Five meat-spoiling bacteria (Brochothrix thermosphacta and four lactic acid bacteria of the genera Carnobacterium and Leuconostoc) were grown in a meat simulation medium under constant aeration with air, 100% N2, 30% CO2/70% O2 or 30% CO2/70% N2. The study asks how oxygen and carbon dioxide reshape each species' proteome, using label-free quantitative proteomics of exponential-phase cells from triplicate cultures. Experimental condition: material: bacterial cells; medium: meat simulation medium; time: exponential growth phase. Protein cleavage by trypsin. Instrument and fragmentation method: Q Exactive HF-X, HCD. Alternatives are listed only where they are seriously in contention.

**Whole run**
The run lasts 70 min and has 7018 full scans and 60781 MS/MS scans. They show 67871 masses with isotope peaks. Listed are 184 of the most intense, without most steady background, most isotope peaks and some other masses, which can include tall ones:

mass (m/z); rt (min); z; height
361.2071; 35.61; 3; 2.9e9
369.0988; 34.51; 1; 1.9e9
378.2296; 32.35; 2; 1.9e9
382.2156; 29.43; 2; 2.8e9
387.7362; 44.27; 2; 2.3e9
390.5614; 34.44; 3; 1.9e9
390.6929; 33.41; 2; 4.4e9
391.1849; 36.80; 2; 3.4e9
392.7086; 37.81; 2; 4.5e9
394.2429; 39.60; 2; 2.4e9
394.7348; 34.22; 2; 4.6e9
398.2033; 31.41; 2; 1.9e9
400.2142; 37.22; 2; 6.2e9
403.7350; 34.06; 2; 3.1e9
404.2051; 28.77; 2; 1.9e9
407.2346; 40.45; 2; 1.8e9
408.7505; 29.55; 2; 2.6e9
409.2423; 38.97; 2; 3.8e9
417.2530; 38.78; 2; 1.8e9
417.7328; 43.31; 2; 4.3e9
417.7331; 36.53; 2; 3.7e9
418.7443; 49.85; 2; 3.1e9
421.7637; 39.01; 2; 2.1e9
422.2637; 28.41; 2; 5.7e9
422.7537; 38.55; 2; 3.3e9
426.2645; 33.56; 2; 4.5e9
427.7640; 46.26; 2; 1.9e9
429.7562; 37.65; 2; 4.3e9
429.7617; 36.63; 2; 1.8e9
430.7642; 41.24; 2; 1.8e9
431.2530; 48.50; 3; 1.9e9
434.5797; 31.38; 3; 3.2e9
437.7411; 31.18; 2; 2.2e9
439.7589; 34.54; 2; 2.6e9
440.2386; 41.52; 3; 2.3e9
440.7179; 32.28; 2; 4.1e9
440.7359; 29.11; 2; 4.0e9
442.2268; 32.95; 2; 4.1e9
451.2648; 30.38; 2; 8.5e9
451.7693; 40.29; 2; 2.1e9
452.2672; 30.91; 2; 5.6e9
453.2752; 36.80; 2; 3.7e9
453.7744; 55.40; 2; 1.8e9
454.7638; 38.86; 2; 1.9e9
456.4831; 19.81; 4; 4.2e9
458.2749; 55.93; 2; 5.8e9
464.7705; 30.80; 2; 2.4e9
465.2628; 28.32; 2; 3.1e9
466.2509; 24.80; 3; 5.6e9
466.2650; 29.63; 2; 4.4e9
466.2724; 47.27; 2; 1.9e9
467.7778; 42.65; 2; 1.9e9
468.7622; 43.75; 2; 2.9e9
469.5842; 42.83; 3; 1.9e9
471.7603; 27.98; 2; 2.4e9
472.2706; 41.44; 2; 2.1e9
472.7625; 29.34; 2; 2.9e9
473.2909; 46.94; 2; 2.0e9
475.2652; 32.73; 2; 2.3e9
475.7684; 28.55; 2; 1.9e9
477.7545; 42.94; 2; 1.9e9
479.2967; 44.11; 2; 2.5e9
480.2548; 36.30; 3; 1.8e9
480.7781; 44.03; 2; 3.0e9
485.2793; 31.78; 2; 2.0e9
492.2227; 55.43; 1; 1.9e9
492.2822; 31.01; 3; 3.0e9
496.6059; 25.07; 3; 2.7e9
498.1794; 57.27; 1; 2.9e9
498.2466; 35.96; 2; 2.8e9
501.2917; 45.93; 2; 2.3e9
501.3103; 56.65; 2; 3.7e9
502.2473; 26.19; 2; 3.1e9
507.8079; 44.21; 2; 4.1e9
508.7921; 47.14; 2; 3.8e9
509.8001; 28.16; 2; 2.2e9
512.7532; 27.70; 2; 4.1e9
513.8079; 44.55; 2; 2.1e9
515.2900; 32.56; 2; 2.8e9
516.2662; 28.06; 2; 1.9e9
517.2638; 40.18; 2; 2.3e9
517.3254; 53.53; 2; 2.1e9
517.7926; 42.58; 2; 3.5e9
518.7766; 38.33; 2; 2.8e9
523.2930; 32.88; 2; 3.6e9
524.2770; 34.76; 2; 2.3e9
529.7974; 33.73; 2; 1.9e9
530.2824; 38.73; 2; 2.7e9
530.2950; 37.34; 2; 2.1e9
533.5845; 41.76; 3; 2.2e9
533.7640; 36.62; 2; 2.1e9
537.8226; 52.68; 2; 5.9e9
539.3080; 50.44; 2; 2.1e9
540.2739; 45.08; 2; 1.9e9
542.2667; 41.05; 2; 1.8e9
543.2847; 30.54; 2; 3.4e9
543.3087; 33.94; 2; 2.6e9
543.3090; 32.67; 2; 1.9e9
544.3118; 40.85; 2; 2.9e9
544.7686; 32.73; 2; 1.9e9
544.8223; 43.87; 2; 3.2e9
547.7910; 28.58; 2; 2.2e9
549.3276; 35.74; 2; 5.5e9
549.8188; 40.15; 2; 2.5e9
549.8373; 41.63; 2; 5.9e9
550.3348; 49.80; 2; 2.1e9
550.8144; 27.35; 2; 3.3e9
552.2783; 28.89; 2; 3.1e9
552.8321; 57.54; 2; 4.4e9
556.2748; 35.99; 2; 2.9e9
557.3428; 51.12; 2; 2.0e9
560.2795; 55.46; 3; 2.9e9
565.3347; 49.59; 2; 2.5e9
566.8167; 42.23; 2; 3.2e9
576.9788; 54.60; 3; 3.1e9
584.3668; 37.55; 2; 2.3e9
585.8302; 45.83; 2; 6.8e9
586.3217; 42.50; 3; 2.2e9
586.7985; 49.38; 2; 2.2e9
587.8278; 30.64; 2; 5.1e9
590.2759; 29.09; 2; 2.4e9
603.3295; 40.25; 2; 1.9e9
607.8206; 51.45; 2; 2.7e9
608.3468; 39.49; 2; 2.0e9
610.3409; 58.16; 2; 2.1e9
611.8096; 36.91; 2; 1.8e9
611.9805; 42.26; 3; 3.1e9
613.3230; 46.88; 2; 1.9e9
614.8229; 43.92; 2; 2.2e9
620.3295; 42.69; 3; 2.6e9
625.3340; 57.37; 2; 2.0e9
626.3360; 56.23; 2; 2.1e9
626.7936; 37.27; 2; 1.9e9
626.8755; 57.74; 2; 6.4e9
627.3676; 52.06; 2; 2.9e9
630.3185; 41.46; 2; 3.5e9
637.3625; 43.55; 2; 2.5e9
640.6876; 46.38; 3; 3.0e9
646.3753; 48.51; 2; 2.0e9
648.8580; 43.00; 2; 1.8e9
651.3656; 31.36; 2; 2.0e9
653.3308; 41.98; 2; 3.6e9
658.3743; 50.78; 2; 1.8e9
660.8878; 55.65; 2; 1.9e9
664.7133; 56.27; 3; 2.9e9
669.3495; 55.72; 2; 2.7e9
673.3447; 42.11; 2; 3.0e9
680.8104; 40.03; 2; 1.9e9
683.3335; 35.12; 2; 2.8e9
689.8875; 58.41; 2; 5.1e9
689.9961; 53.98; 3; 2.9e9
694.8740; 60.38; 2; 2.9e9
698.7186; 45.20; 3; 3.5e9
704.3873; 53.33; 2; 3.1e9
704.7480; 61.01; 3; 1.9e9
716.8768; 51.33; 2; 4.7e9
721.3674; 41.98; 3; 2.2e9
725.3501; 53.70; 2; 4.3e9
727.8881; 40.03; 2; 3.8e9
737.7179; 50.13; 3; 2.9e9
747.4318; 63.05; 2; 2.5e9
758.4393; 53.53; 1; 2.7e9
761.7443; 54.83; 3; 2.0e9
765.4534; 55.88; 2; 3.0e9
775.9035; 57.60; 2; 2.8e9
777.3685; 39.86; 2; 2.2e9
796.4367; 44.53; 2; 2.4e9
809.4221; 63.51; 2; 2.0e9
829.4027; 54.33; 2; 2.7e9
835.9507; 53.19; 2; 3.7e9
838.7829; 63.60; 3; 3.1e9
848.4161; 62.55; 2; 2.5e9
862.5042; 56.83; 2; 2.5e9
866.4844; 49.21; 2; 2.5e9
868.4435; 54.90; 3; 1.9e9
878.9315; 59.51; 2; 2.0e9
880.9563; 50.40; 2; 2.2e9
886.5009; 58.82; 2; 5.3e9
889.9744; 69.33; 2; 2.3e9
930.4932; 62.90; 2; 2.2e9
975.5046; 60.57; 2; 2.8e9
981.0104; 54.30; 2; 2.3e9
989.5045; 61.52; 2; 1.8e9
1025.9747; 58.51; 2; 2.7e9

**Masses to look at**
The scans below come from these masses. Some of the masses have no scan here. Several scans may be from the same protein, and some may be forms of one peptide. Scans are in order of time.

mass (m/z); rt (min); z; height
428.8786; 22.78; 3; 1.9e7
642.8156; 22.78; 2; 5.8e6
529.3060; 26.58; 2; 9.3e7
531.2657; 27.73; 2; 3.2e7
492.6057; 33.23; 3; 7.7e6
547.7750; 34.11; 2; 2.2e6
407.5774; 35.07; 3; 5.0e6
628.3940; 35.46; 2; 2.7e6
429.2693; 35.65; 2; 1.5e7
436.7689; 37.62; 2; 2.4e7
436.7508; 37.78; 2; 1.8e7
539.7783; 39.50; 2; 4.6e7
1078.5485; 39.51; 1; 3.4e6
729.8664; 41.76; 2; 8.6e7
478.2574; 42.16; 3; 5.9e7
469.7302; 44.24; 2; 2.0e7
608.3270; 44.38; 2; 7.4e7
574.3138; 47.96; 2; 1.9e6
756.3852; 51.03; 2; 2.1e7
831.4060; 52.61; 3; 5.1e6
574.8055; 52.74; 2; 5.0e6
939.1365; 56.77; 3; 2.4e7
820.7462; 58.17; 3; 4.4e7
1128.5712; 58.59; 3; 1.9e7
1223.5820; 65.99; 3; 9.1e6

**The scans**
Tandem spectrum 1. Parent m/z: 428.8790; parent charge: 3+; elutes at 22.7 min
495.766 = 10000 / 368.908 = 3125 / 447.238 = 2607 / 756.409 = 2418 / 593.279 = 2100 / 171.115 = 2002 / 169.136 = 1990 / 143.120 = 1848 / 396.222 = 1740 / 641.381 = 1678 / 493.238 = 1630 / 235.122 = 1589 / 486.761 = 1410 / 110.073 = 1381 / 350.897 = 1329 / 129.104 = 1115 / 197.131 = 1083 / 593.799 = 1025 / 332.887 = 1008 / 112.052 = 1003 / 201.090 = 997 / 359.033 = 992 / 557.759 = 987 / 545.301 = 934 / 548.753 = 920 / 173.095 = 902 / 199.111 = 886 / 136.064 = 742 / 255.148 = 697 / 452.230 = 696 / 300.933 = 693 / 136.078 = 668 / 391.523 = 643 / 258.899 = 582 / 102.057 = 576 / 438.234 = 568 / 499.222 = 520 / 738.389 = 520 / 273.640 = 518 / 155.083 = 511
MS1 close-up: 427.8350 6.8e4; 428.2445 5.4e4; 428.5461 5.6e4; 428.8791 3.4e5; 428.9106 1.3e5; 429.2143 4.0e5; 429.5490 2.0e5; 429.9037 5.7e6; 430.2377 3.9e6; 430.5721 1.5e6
Peptide matches:
1) VAETEEENKHV (confidence 90%)
Protein: Segregation and condensation protein B (scpB, A0AB35G0B0)
Assigned peaks: 102.06 (immonium E) | 110.07 (immonium H) | 143.12 (a2) | 171.12 (b2) | 255.15 (y2) | 493.24 (y8++) | 548.75 (y9-H2O++) | 557.76 (y9++) | 593.28 (y10++)

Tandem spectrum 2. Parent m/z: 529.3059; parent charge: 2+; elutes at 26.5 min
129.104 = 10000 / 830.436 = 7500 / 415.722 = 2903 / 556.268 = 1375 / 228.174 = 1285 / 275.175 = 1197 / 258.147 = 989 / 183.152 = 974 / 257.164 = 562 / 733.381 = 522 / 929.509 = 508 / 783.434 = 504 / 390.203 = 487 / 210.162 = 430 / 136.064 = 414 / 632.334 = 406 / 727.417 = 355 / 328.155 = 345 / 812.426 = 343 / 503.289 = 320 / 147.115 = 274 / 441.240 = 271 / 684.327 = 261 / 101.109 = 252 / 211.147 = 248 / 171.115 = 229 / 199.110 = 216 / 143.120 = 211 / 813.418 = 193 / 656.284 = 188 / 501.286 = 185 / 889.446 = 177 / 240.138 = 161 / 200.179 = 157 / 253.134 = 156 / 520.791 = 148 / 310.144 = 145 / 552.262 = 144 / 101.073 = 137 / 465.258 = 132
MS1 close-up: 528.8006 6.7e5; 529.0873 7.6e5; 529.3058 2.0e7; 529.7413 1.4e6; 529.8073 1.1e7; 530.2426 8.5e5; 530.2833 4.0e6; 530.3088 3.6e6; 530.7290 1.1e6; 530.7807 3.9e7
Peptide matches:
1) KVPTEIDQK (confidence 99%)
Protein: 16S rRNA (cytosine(967)-C(5))-methyltransferase (rsmB, A0AB35FYH1)
Assigned peaks: 101.07 (immonium Q) | 101.11 (a1) | 129.10 (y1-H2O) | 147.12 (y1) | 171.12 (int PT-CO) | 199.11 (int PT) | 200.18 (a2) | 210.16 (b2-H2O) | 211.15 (b2-NH3) | 228.17 (b2) | 257.16 (y2-H2O) | 258.15 (y2-NH3) | 275.18 (y2) | 310.14 (int PTE-H2O) | 328.16 (int PTE) | 390.20 (y3) | 415.72 (y7++) | 441.24 (int PTEI) | 465.26 (y8++) | 503.29 (y4) | 520.79 (parent-NH3++) | 556.27 (int PTEID) | 632.33 (y5) | 684.33 (int PTEIDQ) | 733.38 (y6) | 783.43 (b7) | 812.43 (y7-H2O) | 830.44 (y7) | 929.51 (y8)

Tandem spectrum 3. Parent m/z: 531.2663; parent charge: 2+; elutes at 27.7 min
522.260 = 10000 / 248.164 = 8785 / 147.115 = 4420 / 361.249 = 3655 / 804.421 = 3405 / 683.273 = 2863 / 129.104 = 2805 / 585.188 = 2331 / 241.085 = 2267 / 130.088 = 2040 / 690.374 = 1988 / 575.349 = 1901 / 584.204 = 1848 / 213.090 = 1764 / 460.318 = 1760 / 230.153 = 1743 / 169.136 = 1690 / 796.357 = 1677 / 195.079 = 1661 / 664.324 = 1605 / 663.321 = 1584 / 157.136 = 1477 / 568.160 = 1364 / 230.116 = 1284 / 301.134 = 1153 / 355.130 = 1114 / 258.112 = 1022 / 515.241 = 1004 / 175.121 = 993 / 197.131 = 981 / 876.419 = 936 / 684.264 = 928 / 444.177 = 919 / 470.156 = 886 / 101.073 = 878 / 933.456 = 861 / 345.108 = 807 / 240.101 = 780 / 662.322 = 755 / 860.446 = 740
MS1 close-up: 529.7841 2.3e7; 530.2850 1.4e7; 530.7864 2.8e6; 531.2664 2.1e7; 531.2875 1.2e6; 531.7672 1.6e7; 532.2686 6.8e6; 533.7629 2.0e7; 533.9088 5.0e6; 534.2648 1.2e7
Peptide matches:
1) QENDDVITK (confidence 99%)
Protein: 16S rRNA (cytosine(967)-C(5))-methyltransferase (rsmB, A0AB35FYH1)
Assigned peaks: 101.07 (a1) | 129.10 (y1-H2O) | 130.09 (y1-NH3) | 147.12 (y1) | 230.12 (a2) | 230.15 (y2-H2O) | 240.10 (b2-H2O) | 241.09 (b2-NH3) | 248.16 (y2) | 258.11 (b2) | 345.11 (int NDD) | 355.13 (b3-NH3) | 361.25 (y3) | 444.18 (int NDDV) | 460.32 (y4) | 470.16 (b4-NH3) | 522.26 (parent-H2O++) | 575.35 (y5) | 584.20 (b5-H2O) | 585.19 (b5-NH3) | 683.27 (b6-H2O) | 690.37 (y6) | 796.36 (b7-H2O) | 804.42 (y7) | 933.46 (y8)

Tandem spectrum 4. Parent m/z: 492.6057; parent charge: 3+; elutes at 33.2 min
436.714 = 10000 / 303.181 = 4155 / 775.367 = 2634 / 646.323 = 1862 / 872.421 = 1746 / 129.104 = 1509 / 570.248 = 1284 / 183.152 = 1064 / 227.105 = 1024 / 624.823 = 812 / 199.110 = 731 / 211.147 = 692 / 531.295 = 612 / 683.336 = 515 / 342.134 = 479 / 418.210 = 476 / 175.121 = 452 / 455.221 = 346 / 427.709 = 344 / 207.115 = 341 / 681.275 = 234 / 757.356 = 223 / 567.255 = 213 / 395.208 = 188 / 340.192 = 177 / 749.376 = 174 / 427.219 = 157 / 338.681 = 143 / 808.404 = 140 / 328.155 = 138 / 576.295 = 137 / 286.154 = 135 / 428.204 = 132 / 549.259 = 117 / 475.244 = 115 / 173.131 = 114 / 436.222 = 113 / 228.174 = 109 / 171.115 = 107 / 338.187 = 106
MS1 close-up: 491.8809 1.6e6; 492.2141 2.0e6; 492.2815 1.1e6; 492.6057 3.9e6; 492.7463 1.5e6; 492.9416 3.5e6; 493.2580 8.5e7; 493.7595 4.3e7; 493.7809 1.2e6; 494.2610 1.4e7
Compared with scan 2, this peptide measures about 418.20 Da heavier. Recurring here: that scan's b2. Moved by the same mass, divided by the ion's charge: that scan's y3 to 808.40 (y6 here), y7++ to 624.82 (y10++ here).
Peptide matches:
1) KVPTEIDQKFDR (confidence 90%)
Protein: 16S rRNA (cytosine(967)-C(5))-methyltransferase (rsmB, A0AB35FYH1)
Assigned peaks: 175.12 (y1) | 211.15 (b2-NH3) | 228.17 (b2) | 338.19 (y5-H2O++) | 338.68 (y5-NH3++) | 576.30 (y9++) | 624.82 (y10++) | 808.40 (y6)
Probably mixed in: LPEDIDQR, 2+, precursor 493.26. Ions: 303.18 (y2) | 340.19 (b3) | 418.21 (y3) | 455.22 (b4) | 531.30 (y4) | 646.32 (y5) | 683.34 (b6) | 775.37 (y6) | 872.42 (y7)

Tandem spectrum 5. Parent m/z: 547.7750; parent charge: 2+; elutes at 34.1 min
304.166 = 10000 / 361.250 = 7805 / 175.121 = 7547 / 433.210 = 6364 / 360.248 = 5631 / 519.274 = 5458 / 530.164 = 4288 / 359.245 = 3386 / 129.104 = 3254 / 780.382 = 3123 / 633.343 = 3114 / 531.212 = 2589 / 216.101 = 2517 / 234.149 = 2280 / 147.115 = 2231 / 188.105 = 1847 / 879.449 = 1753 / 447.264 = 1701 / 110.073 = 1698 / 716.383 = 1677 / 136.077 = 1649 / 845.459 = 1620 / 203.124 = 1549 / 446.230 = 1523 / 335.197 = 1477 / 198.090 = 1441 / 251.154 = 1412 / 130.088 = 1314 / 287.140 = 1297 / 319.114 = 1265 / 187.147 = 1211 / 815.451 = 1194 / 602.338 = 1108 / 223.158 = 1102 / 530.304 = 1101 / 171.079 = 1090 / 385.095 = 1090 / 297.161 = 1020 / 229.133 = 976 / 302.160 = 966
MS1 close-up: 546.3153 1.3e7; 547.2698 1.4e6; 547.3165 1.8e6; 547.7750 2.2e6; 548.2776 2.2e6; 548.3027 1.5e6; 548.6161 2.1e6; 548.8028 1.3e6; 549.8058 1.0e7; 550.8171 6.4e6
Peptide matches:
1) NTVM(ox)WGATAK (confidence 99%)
Protein: Histidine phosphatase family protein (KIJ07_04990, A0ABS7V3X1)
Assigned peaks: 129.10 (y1-H2O) | 130.09 (y1-NH3) | 147.12 (y1) | 188.11 (a2) | 198.09 (b2-H2O) | 216.10 (b2) | 297.16 (b3-H2O) | 447.26 (y5) | 633.34 (y6) | 716.38 (y7-CH4SO) | 780.38 (y7) | 815.45 (y8-CH4SO) | 879.45 (y8)

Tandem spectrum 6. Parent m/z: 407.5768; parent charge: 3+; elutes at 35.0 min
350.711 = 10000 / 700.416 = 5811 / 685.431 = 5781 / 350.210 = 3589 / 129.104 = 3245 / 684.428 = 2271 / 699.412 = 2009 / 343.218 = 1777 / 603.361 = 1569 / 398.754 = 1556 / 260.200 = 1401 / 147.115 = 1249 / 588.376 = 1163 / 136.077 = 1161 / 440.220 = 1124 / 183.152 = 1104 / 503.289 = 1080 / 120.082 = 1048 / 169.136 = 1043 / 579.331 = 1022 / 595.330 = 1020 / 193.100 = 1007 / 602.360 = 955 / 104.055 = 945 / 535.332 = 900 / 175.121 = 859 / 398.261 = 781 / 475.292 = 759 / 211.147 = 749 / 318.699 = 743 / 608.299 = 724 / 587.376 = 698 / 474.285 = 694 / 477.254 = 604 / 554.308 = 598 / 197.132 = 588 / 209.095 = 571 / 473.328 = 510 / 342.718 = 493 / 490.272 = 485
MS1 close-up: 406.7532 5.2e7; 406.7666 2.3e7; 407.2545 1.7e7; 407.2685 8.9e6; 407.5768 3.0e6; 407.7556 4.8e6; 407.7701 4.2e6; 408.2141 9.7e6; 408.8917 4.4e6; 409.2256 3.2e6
Peptide matches:
1) KILDDYGLKR (confidence 90%)
Protein: Endoribonuclease YbeY (ybeY, A0AB35G0E9)
Assigned peaks: 136.08 (immonium Y) | 169.14 (b3-H2O++) | 175.12 (y1) | 318.70 (y5++) | 473.33 (y4) | 490.27 (y8++)

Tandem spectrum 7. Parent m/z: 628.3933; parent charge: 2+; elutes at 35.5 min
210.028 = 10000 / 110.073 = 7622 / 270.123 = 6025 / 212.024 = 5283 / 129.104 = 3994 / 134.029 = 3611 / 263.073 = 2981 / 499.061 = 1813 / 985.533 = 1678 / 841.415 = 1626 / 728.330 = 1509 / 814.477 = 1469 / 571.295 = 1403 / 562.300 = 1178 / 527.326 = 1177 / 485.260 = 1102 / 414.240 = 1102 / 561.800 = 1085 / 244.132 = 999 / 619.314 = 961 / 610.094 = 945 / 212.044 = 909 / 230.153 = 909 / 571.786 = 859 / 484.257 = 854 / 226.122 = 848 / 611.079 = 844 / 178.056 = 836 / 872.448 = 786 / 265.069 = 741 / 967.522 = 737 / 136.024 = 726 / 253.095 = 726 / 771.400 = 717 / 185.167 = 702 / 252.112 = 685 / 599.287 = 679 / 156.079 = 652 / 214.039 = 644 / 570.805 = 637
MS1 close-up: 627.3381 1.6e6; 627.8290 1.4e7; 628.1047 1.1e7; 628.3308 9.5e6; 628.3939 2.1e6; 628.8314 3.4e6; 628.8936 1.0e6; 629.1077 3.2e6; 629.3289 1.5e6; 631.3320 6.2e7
Peptide matches:
1) LVTKPELGATVK (confidence 60%)
Protein: Segregation and condensation protein B (scpB, A0AB35G0B0), if the peptide is right
Assigned peaks: 185.17 (a2) | 814.48 (y8)

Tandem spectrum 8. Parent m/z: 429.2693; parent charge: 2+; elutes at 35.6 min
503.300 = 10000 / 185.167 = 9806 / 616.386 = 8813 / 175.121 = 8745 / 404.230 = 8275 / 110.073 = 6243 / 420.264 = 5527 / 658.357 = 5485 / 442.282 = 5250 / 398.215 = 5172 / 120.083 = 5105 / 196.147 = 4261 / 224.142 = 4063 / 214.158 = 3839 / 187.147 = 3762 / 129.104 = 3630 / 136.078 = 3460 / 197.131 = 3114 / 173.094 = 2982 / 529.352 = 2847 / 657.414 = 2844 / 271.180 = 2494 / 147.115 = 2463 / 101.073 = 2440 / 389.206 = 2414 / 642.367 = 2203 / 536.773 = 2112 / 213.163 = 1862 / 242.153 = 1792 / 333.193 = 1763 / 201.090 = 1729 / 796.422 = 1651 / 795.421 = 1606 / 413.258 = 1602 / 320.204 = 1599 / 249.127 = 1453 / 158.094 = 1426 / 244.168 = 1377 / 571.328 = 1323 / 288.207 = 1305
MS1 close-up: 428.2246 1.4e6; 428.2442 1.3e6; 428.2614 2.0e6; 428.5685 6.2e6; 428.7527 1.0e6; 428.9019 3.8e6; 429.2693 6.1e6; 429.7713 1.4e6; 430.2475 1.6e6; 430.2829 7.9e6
Peptide matches:
1) QLIVATGR (confidence 99%)
Protein: Segregation and condensation protein B (scpB, A0AB35G0B0)
Assigned peaks: 101.07 (a1) | 158.09 (y1-NH3) | 175.12 (y1) | 214.16 (a2) | 224.14 (b2-H2O) | 242.15 (b2) | 333.19 (y3) | 404.23 (y4) | 420.26 (parent-H2O++) | 503.30 (y5) | 616.39 (y6)
Probably mixed in: VIFEHSEPAVR, 3+, precursor 428.57. Ions: 213.16 (b2) | 442.28 (y4) | 571.33 (y5) | 658.36 (y6) | 795.42 (y7)

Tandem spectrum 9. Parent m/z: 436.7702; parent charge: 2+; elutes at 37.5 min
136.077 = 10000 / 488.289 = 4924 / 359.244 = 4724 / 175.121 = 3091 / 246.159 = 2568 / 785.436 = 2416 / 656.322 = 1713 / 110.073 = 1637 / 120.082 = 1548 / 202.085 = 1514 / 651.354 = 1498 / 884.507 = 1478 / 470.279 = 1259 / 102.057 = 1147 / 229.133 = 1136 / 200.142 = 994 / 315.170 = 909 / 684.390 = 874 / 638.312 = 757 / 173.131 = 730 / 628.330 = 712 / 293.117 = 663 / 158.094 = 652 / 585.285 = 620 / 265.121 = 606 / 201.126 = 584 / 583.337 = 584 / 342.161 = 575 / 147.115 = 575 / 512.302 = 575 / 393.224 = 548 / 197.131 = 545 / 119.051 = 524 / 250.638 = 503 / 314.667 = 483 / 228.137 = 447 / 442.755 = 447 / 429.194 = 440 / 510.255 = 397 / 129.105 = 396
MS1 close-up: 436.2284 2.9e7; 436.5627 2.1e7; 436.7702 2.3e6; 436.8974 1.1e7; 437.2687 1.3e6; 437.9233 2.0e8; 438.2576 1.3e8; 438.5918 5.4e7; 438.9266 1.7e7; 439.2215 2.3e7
Peptide matches: not identified

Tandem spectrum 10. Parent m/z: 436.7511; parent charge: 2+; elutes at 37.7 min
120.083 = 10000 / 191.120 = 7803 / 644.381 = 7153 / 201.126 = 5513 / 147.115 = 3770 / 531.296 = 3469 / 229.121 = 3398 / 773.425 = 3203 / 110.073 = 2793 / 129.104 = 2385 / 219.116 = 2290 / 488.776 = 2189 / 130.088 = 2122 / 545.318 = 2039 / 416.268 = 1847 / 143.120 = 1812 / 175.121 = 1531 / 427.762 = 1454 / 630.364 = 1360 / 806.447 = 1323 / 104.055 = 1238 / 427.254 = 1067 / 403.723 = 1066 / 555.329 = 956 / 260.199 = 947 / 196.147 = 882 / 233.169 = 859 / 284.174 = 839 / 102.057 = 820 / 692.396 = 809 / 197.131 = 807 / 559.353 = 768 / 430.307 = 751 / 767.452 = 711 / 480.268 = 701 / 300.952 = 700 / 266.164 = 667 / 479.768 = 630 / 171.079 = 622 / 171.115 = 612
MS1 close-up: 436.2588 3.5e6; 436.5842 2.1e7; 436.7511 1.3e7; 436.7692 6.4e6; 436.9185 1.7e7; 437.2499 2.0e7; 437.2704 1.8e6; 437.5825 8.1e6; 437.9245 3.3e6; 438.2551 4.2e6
Peptide matches:
1) VEIDQIR (confidence 98%)
Protein: Segregation and condensation protein B (scpB, A0AB35G0B0)
Assigned peaks: 102.06 (immonium E) | 175.12 (y1) | 201.13 (a2) | 229.12 (b2) | 416.27 (y3) | 531.30 (y4) | 644.38 (y5) | 773.43 (y6)

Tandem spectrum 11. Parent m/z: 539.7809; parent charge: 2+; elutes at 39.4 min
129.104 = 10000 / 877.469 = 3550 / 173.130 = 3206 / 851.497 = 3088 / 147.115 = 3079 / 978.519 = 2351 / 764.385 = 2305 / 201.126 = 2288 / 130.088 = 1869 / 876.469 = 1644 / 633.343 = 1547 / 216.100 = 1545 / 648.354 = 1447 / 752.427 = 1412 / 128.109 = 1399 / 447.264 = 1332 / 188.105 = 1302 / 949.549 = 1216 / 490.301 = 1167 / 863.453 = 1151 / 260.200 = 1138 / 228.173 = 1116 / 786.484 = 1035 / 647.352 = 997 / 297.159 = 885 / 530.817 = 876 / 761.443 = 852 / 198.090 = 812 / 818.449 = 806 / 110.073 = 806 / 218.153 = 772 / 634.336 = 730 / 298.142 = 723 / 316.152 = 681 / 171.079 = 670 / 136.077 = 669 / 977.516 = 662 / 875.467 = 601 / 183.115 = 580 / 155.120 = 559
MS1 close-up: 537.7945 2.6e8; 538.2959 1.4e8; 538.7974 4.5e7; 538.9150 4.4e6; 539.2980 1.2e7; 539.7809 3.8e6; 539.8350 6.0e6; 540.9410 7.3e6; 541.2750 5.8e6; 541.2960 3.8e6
Against scan 5, the neutral mass is about 15.99 Da lighter. Shared peaks include that scan's b2, y1, y5 and y6. Shifted by that mass: scan 5's y7 to 764.39, y8 to 863.45.
Peptide matches:
1) NTVMWGATAK (confidence 99%)
Protein: Histidine phosphatase family protein (KIJ07_04990, A0ABS7V3X1)
Assigned peaks: 129.10 (y1-H2O) | 130.09 (y1-NH3) | 147.12 (y1) | 188.11 (a2) | 198.09 (b2-H2O) | 201.13 (y2-NH3) | 216.10 (b2) | 218.15 (y2) | 297.16 (b3-H2O) | 298.14 (b3-NH3) | 447.26 (y5) | 633.34 (y6) | 764.39 (y7) | 863.45 (y8)

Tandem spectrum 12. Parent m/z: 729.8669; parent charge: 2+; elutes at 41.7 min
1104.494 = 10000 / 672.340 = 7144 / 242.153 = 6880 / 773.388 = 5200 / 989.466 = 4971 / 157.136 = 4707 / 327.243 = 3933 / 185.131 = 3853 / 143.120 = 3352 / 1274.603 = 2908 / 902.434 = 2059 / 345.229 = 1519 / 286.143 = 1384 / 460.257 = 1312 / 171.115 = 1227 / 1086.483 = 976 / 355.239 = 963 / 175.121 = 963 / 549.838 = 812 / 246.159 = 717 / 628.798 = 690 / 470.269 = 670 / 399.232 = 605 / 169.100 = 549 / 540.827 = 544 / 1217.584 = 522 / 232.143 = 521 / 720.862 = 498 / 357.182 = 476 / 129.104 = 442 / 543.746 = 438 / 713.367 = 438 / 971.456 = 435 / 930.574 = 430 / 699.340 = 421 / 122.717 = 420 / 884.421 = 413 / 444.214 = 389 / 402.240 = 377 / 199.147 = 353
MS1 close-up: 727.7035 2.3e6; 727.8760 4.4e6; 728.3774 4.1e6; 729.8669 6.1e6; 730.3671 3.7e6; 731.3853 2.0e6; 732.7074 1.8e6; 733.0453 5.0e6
Peptide matches:
1) ALGIDSETPDDVAR (confidence 99%)
Protein: Histidine phosphatase family protein (KIJ07_04990, A0ABS7V3X1)
Assigned peaks: 143.12 (int LG-CO) | 157.14 (a2) | 171.12 (int LG) | 175.12 (y1) | 185.13 (b2) | 242.15 (b3) | 246.16 (y2) | 286.14 (int GID) | 327.24 (a4) | 345.23 (y3) | 355.24 (b4) | 399.23 (int LGID) | 460.26 (y4) | 470.27 (b5) | 543.75 (y10-H2O++) | 628.80 (y12-H2O++) | 672.34 (y6) | 720.86 (parent-H2O++) | 773.39 (y7) | 884.42 (y8-H2O) | 902.43 (y8) | 971.46 (y9-H2O) | 989.47 (y9) | 1086.48 (y10-H2O) | 1104.49 (y10) | 1217.58 (y11) | 1274.60 (y12)

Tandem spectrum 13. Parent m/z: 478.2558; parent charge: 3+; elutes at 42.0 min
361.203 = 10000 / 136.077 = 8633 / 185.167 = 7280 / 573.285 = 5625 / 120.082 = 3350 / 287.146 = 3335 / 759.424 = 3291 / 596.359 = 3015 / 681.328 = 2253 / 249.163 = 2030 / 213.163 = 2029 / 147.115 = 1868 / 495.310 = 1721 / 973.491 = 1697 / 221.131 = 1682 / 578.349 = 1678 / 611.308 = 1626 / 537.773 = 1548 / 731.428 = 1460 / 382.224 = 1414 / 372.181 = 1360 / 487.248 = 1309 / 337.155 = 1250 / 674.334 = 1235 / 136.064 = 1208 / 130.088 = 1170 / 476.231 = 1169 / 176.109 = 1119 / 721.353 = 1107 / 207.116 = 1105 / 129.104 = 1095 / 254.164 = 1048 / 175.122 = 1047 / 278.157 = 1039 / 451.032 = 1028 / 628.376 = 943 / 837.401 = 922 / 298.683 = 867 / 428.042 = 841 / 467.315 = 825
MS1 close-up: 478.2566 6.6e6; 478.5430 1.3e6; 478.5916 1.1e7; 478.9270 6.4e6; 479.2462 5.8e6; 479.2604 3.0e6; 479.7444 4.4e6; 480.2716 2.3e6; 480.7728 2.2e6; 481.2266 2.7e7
Peptide matches:
1) RPQLTYTPDWR (confidence 99%)
Protein: Histidine phosphatase family protein (KIJ07_04990, A0ABS7V3X1)
Assigned peaks: 136.08 (immonium Y) | 175.12 (y1) | 254.16 (b2) | 287.15 (y4++) | 298.68 (b5++) | 361.20 (y2) | 382.22 (b3) | 467.32 (a4) | 476.23 (y3) | 495.31 (b4) | 573.29 (y4) | 578.35 (b5-H2O) | 596.36 (b5) | 674.33 (y5) | 731.43 (a6) | 759.42 (b6) | 837.40 (y6)

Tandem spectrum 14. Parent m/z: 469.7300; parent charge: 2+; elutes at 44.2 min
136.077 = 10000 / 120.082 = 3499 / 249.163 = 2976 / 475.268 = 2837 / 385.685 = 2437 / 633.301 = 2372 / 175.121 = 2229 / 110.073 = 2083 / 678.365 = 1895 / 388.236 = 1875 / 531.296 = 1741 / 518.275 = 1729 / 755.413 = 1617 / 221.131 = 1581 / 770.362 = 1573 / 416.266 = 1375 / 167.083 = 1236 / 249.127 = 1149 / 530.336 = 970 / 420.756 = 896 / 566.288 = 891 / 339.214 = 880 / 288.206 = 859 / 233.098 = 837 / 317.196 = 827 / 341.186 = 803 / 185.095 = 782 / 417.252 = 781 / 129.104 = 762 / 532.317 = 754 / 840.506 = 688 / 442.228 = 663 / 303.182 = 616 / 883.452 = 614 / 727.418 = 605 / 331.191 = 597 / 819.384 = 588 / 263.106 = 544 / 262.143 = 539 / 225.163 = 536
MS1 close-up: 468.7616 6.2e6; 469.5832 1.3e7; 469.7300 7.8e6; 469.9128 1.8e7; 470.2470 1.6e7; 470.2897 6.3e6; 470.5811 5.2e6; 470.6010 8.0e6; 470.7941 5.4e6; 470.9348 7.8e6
Peptide matches:
1) EMFDLQR (confidence 98%)
Protein: Endoribonuclease YbeY (ybeY, A0AB35G0E9)
Assigned peaks: 120.08 (immonium F) | 175.12 (y1) | 233.10 (a2) | 303.18 (y2) | 416.27 (y3) | 531.30 (y4) | 678.37 (y5)
Probably mixed in: GIHSFYNLSAAAR, 3+, precursor 469.58. Ions: 317.20 (y3) | 388.24 (y4) | 475.27 (y5) | 819.38 (b7)

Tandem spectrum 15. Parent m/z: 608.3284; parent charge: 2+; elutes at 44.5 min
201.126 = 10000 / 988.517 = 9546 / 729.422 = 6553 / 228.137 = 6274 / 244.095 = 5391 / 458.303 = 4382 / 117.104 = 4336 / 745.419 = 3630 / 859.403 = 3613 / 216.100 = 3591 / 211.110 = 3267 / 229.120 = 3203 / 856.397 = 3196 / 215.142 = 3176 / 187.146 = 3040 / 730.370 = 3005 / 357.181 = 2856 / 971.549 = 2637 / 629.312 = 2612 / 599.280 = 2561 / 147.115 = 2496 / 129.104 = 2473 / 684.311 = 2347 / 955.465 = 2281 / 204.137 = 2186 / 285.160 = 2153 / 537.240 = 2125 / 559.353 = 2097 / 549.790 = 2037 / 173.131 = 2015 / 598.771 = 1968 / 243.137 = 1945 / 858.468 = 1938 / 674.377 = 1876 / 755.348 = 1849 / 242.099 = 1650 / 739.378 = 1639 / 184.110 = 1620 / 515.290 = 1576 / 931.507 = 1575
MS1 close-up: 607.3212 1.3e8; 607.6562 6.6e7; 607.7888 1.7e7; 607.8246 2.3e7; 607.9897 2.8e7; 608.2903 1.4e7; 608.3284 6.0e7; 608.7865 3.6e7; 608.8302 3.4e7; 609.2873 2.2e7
Peptide matches:
1) VQGWADTPLTK (confidence 99%)
Protein: Histidine phosphatase family protein (KIJ07_04990, A0ABS7V3X1)
Assigned peaks: 129.10 (y1-H2O) | 147.12 (y1) | 211.11 (b2-NH3) | 228.14 (b2) | 285.16 (b3) | 458.30 (y4) | 549.79 (y10-H2O++) | 559.35 (y5) | 674.38 (y6) | 745.42 (y7) | 931.51 (y8) | 988.52 (y9)

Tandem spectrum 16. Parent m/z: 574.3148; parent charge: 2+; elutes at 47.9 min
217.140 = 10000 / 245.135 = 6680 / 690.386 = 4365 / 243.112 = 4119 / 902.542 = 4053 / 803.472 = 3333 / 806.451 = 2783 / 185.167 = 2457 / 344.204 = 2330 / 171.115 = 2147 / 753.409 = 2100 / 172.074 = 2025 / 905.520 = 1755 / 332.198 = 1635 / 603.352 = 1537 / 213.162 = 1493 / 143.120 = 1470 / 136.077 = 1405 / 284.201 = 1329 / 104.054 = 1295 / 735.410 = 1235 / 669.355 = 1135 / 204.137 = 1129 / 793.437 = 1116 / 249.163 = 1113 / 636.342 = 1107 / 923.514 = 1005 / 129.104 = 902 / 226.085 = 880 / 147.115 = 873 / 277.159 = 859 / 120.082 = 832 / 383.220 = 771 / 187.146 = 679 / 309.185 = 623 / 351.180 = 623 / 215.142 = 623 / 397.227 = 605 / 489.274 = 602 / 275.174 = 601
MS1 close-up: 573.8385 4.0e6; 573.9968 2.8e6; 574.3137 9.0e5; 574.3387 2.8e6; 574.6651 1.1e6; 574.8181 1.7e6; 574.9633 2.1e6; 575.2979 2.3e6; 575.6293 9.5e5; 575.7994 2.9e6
Peptide matches:
1) NGAVAVFNLDK (confidence 99%)
Protein: Histidine phosphatase family protein (KIJ07_04990, A0ABS7V3X1)
Assigned peaks: 120.08 (immonium F) | 129.10 (y1-H2O) | 147.12 (y1) | 172.07 (b2) | 226.09 (b3-NH3) | 243.11 (b3) | 489.27 (y4) | 636.34 (y5) | 735.41 (y6) | 806.45 (y7) | 905.52 (y8)
Probably mixed in: MIVLSGTIGAGK, 2+, precursor 573.84. Ions: 204.14 (y2) | 245.14 (b2) | 275.17 (y3) | 332.20 (y4) | 344.20 (b3) | 603.35 (y7) | 690.39 (y8) | 803.47 (y9) | 902.54 (y10)

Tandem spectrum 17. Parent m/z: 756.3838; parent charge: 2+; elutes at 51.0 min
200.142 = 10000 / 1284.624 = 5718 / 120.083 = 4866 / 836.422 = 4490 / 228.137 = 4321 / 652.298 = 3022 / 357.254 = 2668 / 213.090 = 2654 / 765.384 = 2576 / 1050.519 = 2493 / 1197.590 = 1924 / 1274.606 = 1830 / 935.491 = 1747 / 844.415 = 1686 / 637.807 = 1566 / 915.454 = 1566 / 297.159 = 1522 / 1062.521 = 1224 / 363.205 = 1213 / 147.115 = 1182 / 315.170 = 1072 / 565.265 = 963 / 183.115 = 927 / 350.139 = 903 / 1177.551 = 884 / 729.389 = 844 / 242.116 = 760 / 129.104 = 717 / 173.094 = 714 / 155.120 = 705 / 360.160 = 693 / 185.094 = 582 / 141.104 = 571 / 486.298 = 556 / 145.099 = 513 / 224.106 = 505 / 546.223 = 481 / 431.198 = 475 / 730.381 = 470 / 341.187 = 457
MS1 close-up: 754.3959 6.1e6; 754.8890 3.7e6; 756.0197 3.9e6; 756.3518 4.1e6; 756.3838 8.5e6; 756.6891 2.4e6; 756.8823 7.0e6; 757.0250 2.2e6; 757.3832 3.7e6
Peptide matches:
1) NISFDVALSSDTSR (confidence 99%)
Protein: Histidine phosphatase family protein (KIJ07_04990, A0ABS7V3X1)
Assigned peaks: 120.08 (immonium F) | 200.14 (a2) | 228.14 (b2) | 297.16 (b3-H2O) | 315.17 (b3) | 350.14 (int SFD) | 363.21 (y3) | 565.27 (y5) | 652.30 (y6) | 765.38 (y7) | 836.42 (y8) | 935.49 (y9) | 1050.52 (y10) | 1197.59 (y11) | 1284.62 (y12)
Probably mixed in: ATSVGDEGGFAPDFADNEEPLK, 3+, precursor 756.02. Ions: 147.12 (y1) | 173.09 (b2) | 357.25 (y3) | 486.30 (y4) | 729.39 (y6) | 844.42 (y7) | 915.45 (y8) | 1062.52 (y9) | 1177.55 (y10) | 1274.61 (y11)

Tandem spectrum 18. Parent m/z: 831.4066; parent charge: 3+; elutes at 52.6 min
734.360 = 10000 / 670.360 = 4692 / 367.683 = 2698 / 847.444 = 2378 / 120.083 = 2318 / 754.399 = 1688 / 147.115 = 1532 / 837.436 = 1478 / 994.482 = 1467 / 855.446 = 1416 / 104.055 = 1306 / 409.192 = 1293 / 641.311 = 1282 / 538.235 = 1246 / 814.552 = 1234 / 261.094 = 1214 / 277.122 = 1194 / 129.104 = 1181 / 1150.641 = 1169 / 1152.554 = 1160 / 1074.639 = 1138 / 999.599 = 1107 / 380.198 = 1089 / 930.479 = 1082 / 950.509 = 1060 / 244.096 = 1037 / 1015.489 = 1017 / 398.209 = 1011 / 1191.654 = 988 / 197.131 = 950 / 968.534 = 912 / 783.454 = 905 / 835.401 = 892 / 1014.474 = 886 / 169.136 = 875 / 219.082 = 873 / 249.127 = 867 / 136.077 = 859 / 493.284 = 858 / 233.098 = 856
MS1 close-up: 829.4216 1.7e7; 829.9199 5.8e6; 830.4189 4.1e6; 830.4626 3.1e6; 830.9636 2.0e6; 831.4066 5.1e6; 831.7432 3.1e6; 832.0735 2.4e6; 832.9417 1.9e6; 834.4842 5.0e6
Peptide matches:
1) AFHDGLLTLQDESAM(ox)LPVESM(ox)R (confidence 90%)
Protein: 16S rRNA (cytosine(967)-C(5))-methyltransferase (rsmB, A0AB35FYH1)
Assigned peaks: 104.06 (immonium M) | 120.08 (immonium F) | 169.14 (int PV-CO) | 197.13 (int PV) | 219.08 (int AM(ox)) | 244.10 (int QD) | 367.68 (y6++) | 409.19 (y3) | 538.24 (y4) | 641.31 (b6) | 670.36 (y6-CH4SO) | 734.36 (y6) | 754.40 (b7) | 837.44 (b8-H2O) | 847.44 (y7) | 855.45 (b8) | 930.48 (y8-CH4SO) | 968.53 (b9) | 994.48 (y8) | 1152.55 (y10)

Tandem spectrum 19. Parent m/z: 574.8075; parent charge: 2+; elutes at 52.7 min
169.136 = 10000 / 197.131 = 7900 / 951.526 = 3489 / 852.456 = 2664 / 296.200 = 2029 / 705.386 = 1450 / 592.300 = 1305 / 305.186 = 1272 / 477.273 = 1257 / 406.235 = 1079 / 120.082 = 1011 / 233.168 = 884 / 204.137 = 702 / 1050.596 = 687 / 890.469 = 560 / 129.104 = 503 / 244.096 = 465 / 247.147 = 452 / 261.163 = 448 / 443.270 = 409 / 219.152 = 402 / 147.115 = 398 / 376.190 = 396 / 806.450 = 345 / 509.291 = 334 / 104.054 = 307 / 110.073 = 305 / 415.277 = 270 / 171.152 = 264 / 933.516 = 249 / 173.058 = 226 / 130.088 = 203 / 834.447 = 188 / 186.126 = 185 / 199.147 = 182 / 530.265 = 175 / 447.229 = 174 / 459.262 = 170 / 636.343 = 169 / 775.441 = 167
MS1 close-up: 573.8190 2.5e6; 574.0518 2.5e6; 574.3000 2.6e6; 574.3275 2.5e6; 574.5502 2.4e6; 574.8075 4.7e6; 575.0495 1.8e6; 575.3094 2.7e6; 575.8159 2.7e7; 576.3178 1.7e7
Relative to scan 16, the neutral mass is about 0.99 Da heavier. Recurring here: scan 16's y1, y5 and y7. Shifted by that mass: scan 16's b2 to 173.06, b3 to 244.10.
Peptide matches:
1) N(deam)GAVAVFNLDK (confidence 75%)
Protein: Histidine phosphatase family protein (KIJ07_04990, A0ABS7V3X1), if the peptide is right
Assigned peaks: 120.08 (immonium F) | 129.10 (y1-H2O) | 130.09 (y1-NH3) | 147.12 (y1) | 173.06 (b2) | 244.10 (b3) | 636.34 (y5) | 806.45 (y7)

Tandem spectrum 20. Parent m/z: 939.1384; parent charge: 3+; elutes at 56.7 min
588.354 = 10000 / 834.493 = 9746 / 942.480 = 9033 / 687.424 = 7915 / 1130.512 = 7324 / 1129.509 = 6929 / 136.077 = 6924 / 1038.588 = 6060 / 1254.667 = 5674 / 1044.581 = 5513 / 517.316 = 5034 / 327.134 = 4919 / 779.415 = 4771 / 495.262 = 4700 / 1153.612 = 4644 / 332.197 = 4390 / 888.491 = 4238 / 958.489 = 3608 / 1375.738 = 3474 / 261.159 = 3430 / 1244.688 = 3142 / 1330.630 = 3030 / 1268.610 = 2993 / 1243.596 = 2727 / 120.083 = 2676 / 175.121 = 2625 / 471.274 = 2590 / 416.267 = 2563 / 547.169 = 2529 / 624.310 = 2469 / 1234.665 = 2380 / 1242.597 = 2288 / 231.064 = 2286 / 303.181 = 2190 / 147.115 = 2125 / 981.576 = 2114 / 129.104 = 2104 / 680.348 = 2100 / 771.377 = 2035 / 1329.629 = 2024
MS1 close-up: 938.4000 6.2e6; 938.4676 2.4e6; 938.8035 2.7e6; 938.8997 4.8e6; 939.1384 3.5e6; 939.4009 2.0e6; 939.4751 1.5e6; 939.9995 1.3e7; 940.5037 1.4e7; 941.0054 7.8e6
Peptide matches:
1) SENVLHVYPNDYQTDGFFVATLQR as its M+2 isotope (confidence 98%)
Protein: 16S rRNA (cytosine(967)-C(5))-methyltransferase (rsmB, A0AB35FYH1)
Assigned peaks: 120.08 (immonium F) | 136.08 (immonium Y) | 175.12 (y1) | 303.18 (y2) | 327.13 (int PND) | 416.27 (y3) | 517.32 (y4) | 588.35 (y5) | 680.35 (b6) | 687.42 (y6) | 779.42 (b7) | 834.49 (y7) | 942.48 (b8) | 1038.59 (y9) | 1153.61 (y10) | 1254.67 (y11) | 1268.61 (b11)

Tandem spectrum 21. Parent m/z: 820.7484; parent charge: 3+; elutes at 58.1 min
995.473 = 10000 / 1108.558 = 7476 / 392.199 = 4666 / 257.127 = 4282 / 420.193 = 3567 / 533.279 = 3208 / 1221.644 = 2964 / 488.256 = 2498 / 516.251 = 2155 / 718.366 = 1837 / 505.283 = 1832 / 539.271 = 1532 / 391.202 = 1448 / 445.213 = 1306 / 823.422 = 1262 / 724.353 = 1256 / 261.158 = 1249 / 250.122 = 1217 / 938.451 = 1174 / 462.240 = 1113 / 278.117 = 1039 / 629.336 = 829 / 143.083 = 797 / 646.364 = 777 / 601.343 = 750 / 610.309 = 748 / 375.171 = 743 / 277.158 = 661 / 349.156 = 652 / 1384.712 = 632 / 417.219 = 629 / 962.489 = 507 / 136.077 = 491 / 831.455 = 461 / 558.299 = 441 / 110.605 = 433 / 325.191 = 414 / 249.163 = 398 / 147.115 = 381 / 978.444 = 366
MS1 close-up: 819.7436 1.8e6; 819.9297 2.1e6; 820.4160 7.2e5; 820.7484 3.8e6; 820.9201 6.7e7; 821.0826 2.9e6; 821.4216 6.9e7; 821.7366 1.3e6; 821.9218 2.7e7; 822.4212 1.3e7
Peptide matches:
1) AFHDGLLTLQDESAMLPVESMR (confidence 60%)
Protein: 16S rRNA (cytosine(967)-C(5))-methyltransferase (rsmB, A0AB35FYH1), if the peptide is right
Assigned peaks: 718.37 (y6) | 831.46 (y7) | 962.49 (y8)

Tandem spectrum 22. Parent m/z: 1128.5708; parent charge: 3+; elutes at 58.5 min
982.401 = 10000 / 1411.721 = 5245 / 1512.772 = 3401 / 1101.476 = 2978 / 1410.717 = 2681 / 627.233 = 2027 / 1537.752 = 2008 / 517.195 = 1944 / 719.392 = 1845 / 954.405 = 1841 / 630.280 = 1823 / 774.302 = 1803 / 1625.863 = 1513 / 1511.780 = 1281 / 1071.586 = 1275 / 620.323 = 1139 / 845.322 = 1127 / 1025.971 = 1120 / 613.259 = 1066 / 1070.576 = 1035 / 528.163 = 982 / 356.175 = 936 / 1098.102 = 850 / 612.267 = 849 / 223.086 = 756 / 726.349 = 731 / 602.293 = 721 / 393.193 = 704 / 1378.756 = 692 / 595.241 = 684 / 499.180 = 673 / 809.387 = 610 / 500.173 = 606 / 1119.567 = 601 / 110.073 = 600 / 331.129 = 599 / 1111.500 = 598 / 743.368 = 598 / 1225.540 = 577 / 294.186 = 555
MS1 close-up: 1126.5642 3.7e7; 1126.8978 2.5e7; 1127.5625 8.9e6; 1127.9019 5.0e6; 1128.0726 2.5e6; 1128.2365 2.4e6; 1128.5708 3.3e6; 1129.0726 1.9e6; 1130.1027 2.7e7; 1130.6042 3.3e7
Peptide matches: none found

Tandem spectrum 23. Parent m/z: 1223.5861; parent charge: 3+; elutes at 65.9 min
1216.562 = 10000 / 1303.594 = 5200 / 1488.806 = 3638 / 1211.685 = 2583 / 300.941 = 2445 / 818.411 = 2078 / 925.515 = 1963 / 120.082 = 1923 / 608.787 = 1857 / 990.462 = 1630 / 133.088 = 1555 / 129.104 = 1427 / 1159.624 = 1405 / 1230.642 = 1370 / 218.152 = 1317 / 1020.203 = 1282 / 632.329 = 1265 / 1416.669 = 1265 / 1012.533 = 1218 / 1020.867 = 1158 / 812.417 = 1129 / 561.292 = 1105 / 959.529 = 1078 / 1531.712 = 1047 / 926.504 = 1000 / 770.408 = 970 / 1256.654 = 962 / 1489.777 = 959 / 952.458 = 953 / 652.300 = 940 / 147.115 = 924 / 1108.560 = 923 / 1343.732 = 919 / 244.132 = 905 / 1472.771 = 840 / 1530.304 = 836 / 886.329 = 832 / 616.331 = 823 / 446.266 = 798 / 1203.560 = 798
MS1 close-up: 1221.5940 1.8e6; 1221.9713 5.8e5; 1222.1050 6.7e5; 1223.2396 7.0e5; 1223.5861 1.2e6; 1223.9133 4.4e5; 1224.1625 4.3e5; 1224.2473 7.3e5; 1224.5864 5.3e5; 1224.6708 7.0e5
Peptide matches:
1) GVDKPTDVISFALEEGDDTFDLSPEGDWADDIAK as its M+1 isotope (confidence 99%)
Protein: Endoribonuclease YbeY (ybeY, A0AB35G0E9)
Assigned peaks: 120.08 (immonium F) | 129.10 (a2) | 147.12 (y1) | 218.15 (y2) | 244.13 (a3) | 446.27 (y4) | 561.29 (y5) | 608.79 (y11++) | 632.33 (y6) | 652.30 (y12++) | 812.42 (b8) | 818.41 (y7) | 925.52 (b9) | 990.46 (y9) | 1012.53 (b10) | 1159.62 (b11) | 1216.56 (y11) | 1230.64 (b12) | 1303.59 (y12) | 1343.73 (b13) | 1416.67 (y13) | 1472.77 (b14) | 1531.71 (y14)

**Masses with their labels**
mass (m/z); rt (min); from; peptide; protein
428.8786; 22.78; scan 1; VAETEEENKHV; scpB
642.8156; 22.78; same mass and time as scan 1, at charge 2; VAETEEENKHV; scpB
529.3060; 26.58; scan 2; KVPTEIDQK; rsmB
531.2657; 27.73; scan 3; QENDDVITK; rsmB
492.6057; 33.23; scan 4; KVPTEIDQKFDR; rsmB
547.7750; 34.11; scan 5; NTVM(ox)WGATAK; Histidine phosphatase family protein (A0ABS7V3X1)
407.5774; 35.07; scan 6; KILDDYGLKR; ybeY
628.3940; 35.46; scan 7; LVTKPELGATVK (uncertain); scpB, if the peptide is right
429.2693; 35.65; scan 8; QLIVATGR; scpB
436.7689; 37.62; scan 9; unknown; -
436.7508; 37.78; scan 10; VEIDQIR; scpB
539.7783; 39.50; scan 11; NTVMWGATAK; Histidine phosphatase family protein (A0ABS7V3X1)
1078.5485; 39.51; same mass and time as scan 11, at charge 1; NTVMWGATAK; Histidine phosphatase family protein (A0ABS7V3X1)
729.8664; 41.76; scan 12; ALGIDSETPDDVAR; Histidine phosphatase family protein (A0ABS7V3X1)
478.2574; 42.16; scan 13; RPQLTYTPDWR; Histidine phosphatase family protein (A0ABS7V3X1)
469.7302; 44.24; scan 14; EMFDLQR; ybeY
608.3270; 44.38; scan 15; VQGWADTPLTK; Histidine phosphatase family protein (A0ABS7V3X1)
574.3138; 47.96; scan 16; NGAVAVFNLDK; Histidine phosphatase family protein (A0ABS7V3X1)
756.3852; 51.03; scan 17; NISFDVALSSDTSR; Histidine phosphatase family protein (A0ABS7V3X1)
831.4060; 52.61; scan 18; AFHDGLLTLQDESAM(ox)LPVESM(ox)R; rsmB
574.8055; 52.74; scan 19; N(deam)GAVAVFNLDK (uncertain); Histidine phosphatase family protein (A0ABS7V3X1), if the peptide is right
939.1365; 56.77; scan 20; SENVLHVYPNDYQTDGFFVATLQR as its M+2 isotope; rsmB
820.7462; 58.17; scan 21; AFHDGLLTLQDESAMLPVESMR (uncertain); rsmB, if the peptide is right
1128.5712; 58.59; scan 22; unknown; -
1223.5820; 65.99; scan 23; GVDKPTDVISFALEEGDDTFDLSPEGDWADDIAK as its M+1 isotope; ybeY

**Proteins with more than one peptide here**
- Scans 1, 8 and 10: 3 peptides of Segregation and condensation protein B (scpB, A0AB35G0B0). These scans cover residues 107-113, 128-135 and 190-200 of its 200 residues. Scan 7 may belong here too.
- Scans 2, 3, 4, 18 and 20: 5 peptides of 16S rRNA (cytosine(967)-C(5))-methyltransferase (rsmB, A0AB35FYH1). These scans cover residues 230-251, 318-329, 391-399 and 423-446 of its 453 residues. Scan 21 may belong here too.
- Scans 5, 11, 12, 13, 15, 16 and 17: 6 peptides of Histidine phosphatase family protein (KIJ07_04990, A0ABS7V3X1). These scans cover residues 19-29, 44-57, 73-83, 95-118 and 192-202 of its 218 residues. Scan 19 may belong here too.
- Scans 6, 14 and 23: 3 peptides of Endoribonuclease YbeY (ybeY, A0AB35G0E9). These scans cover residues 59-92 and 144-160 of its 160 residues.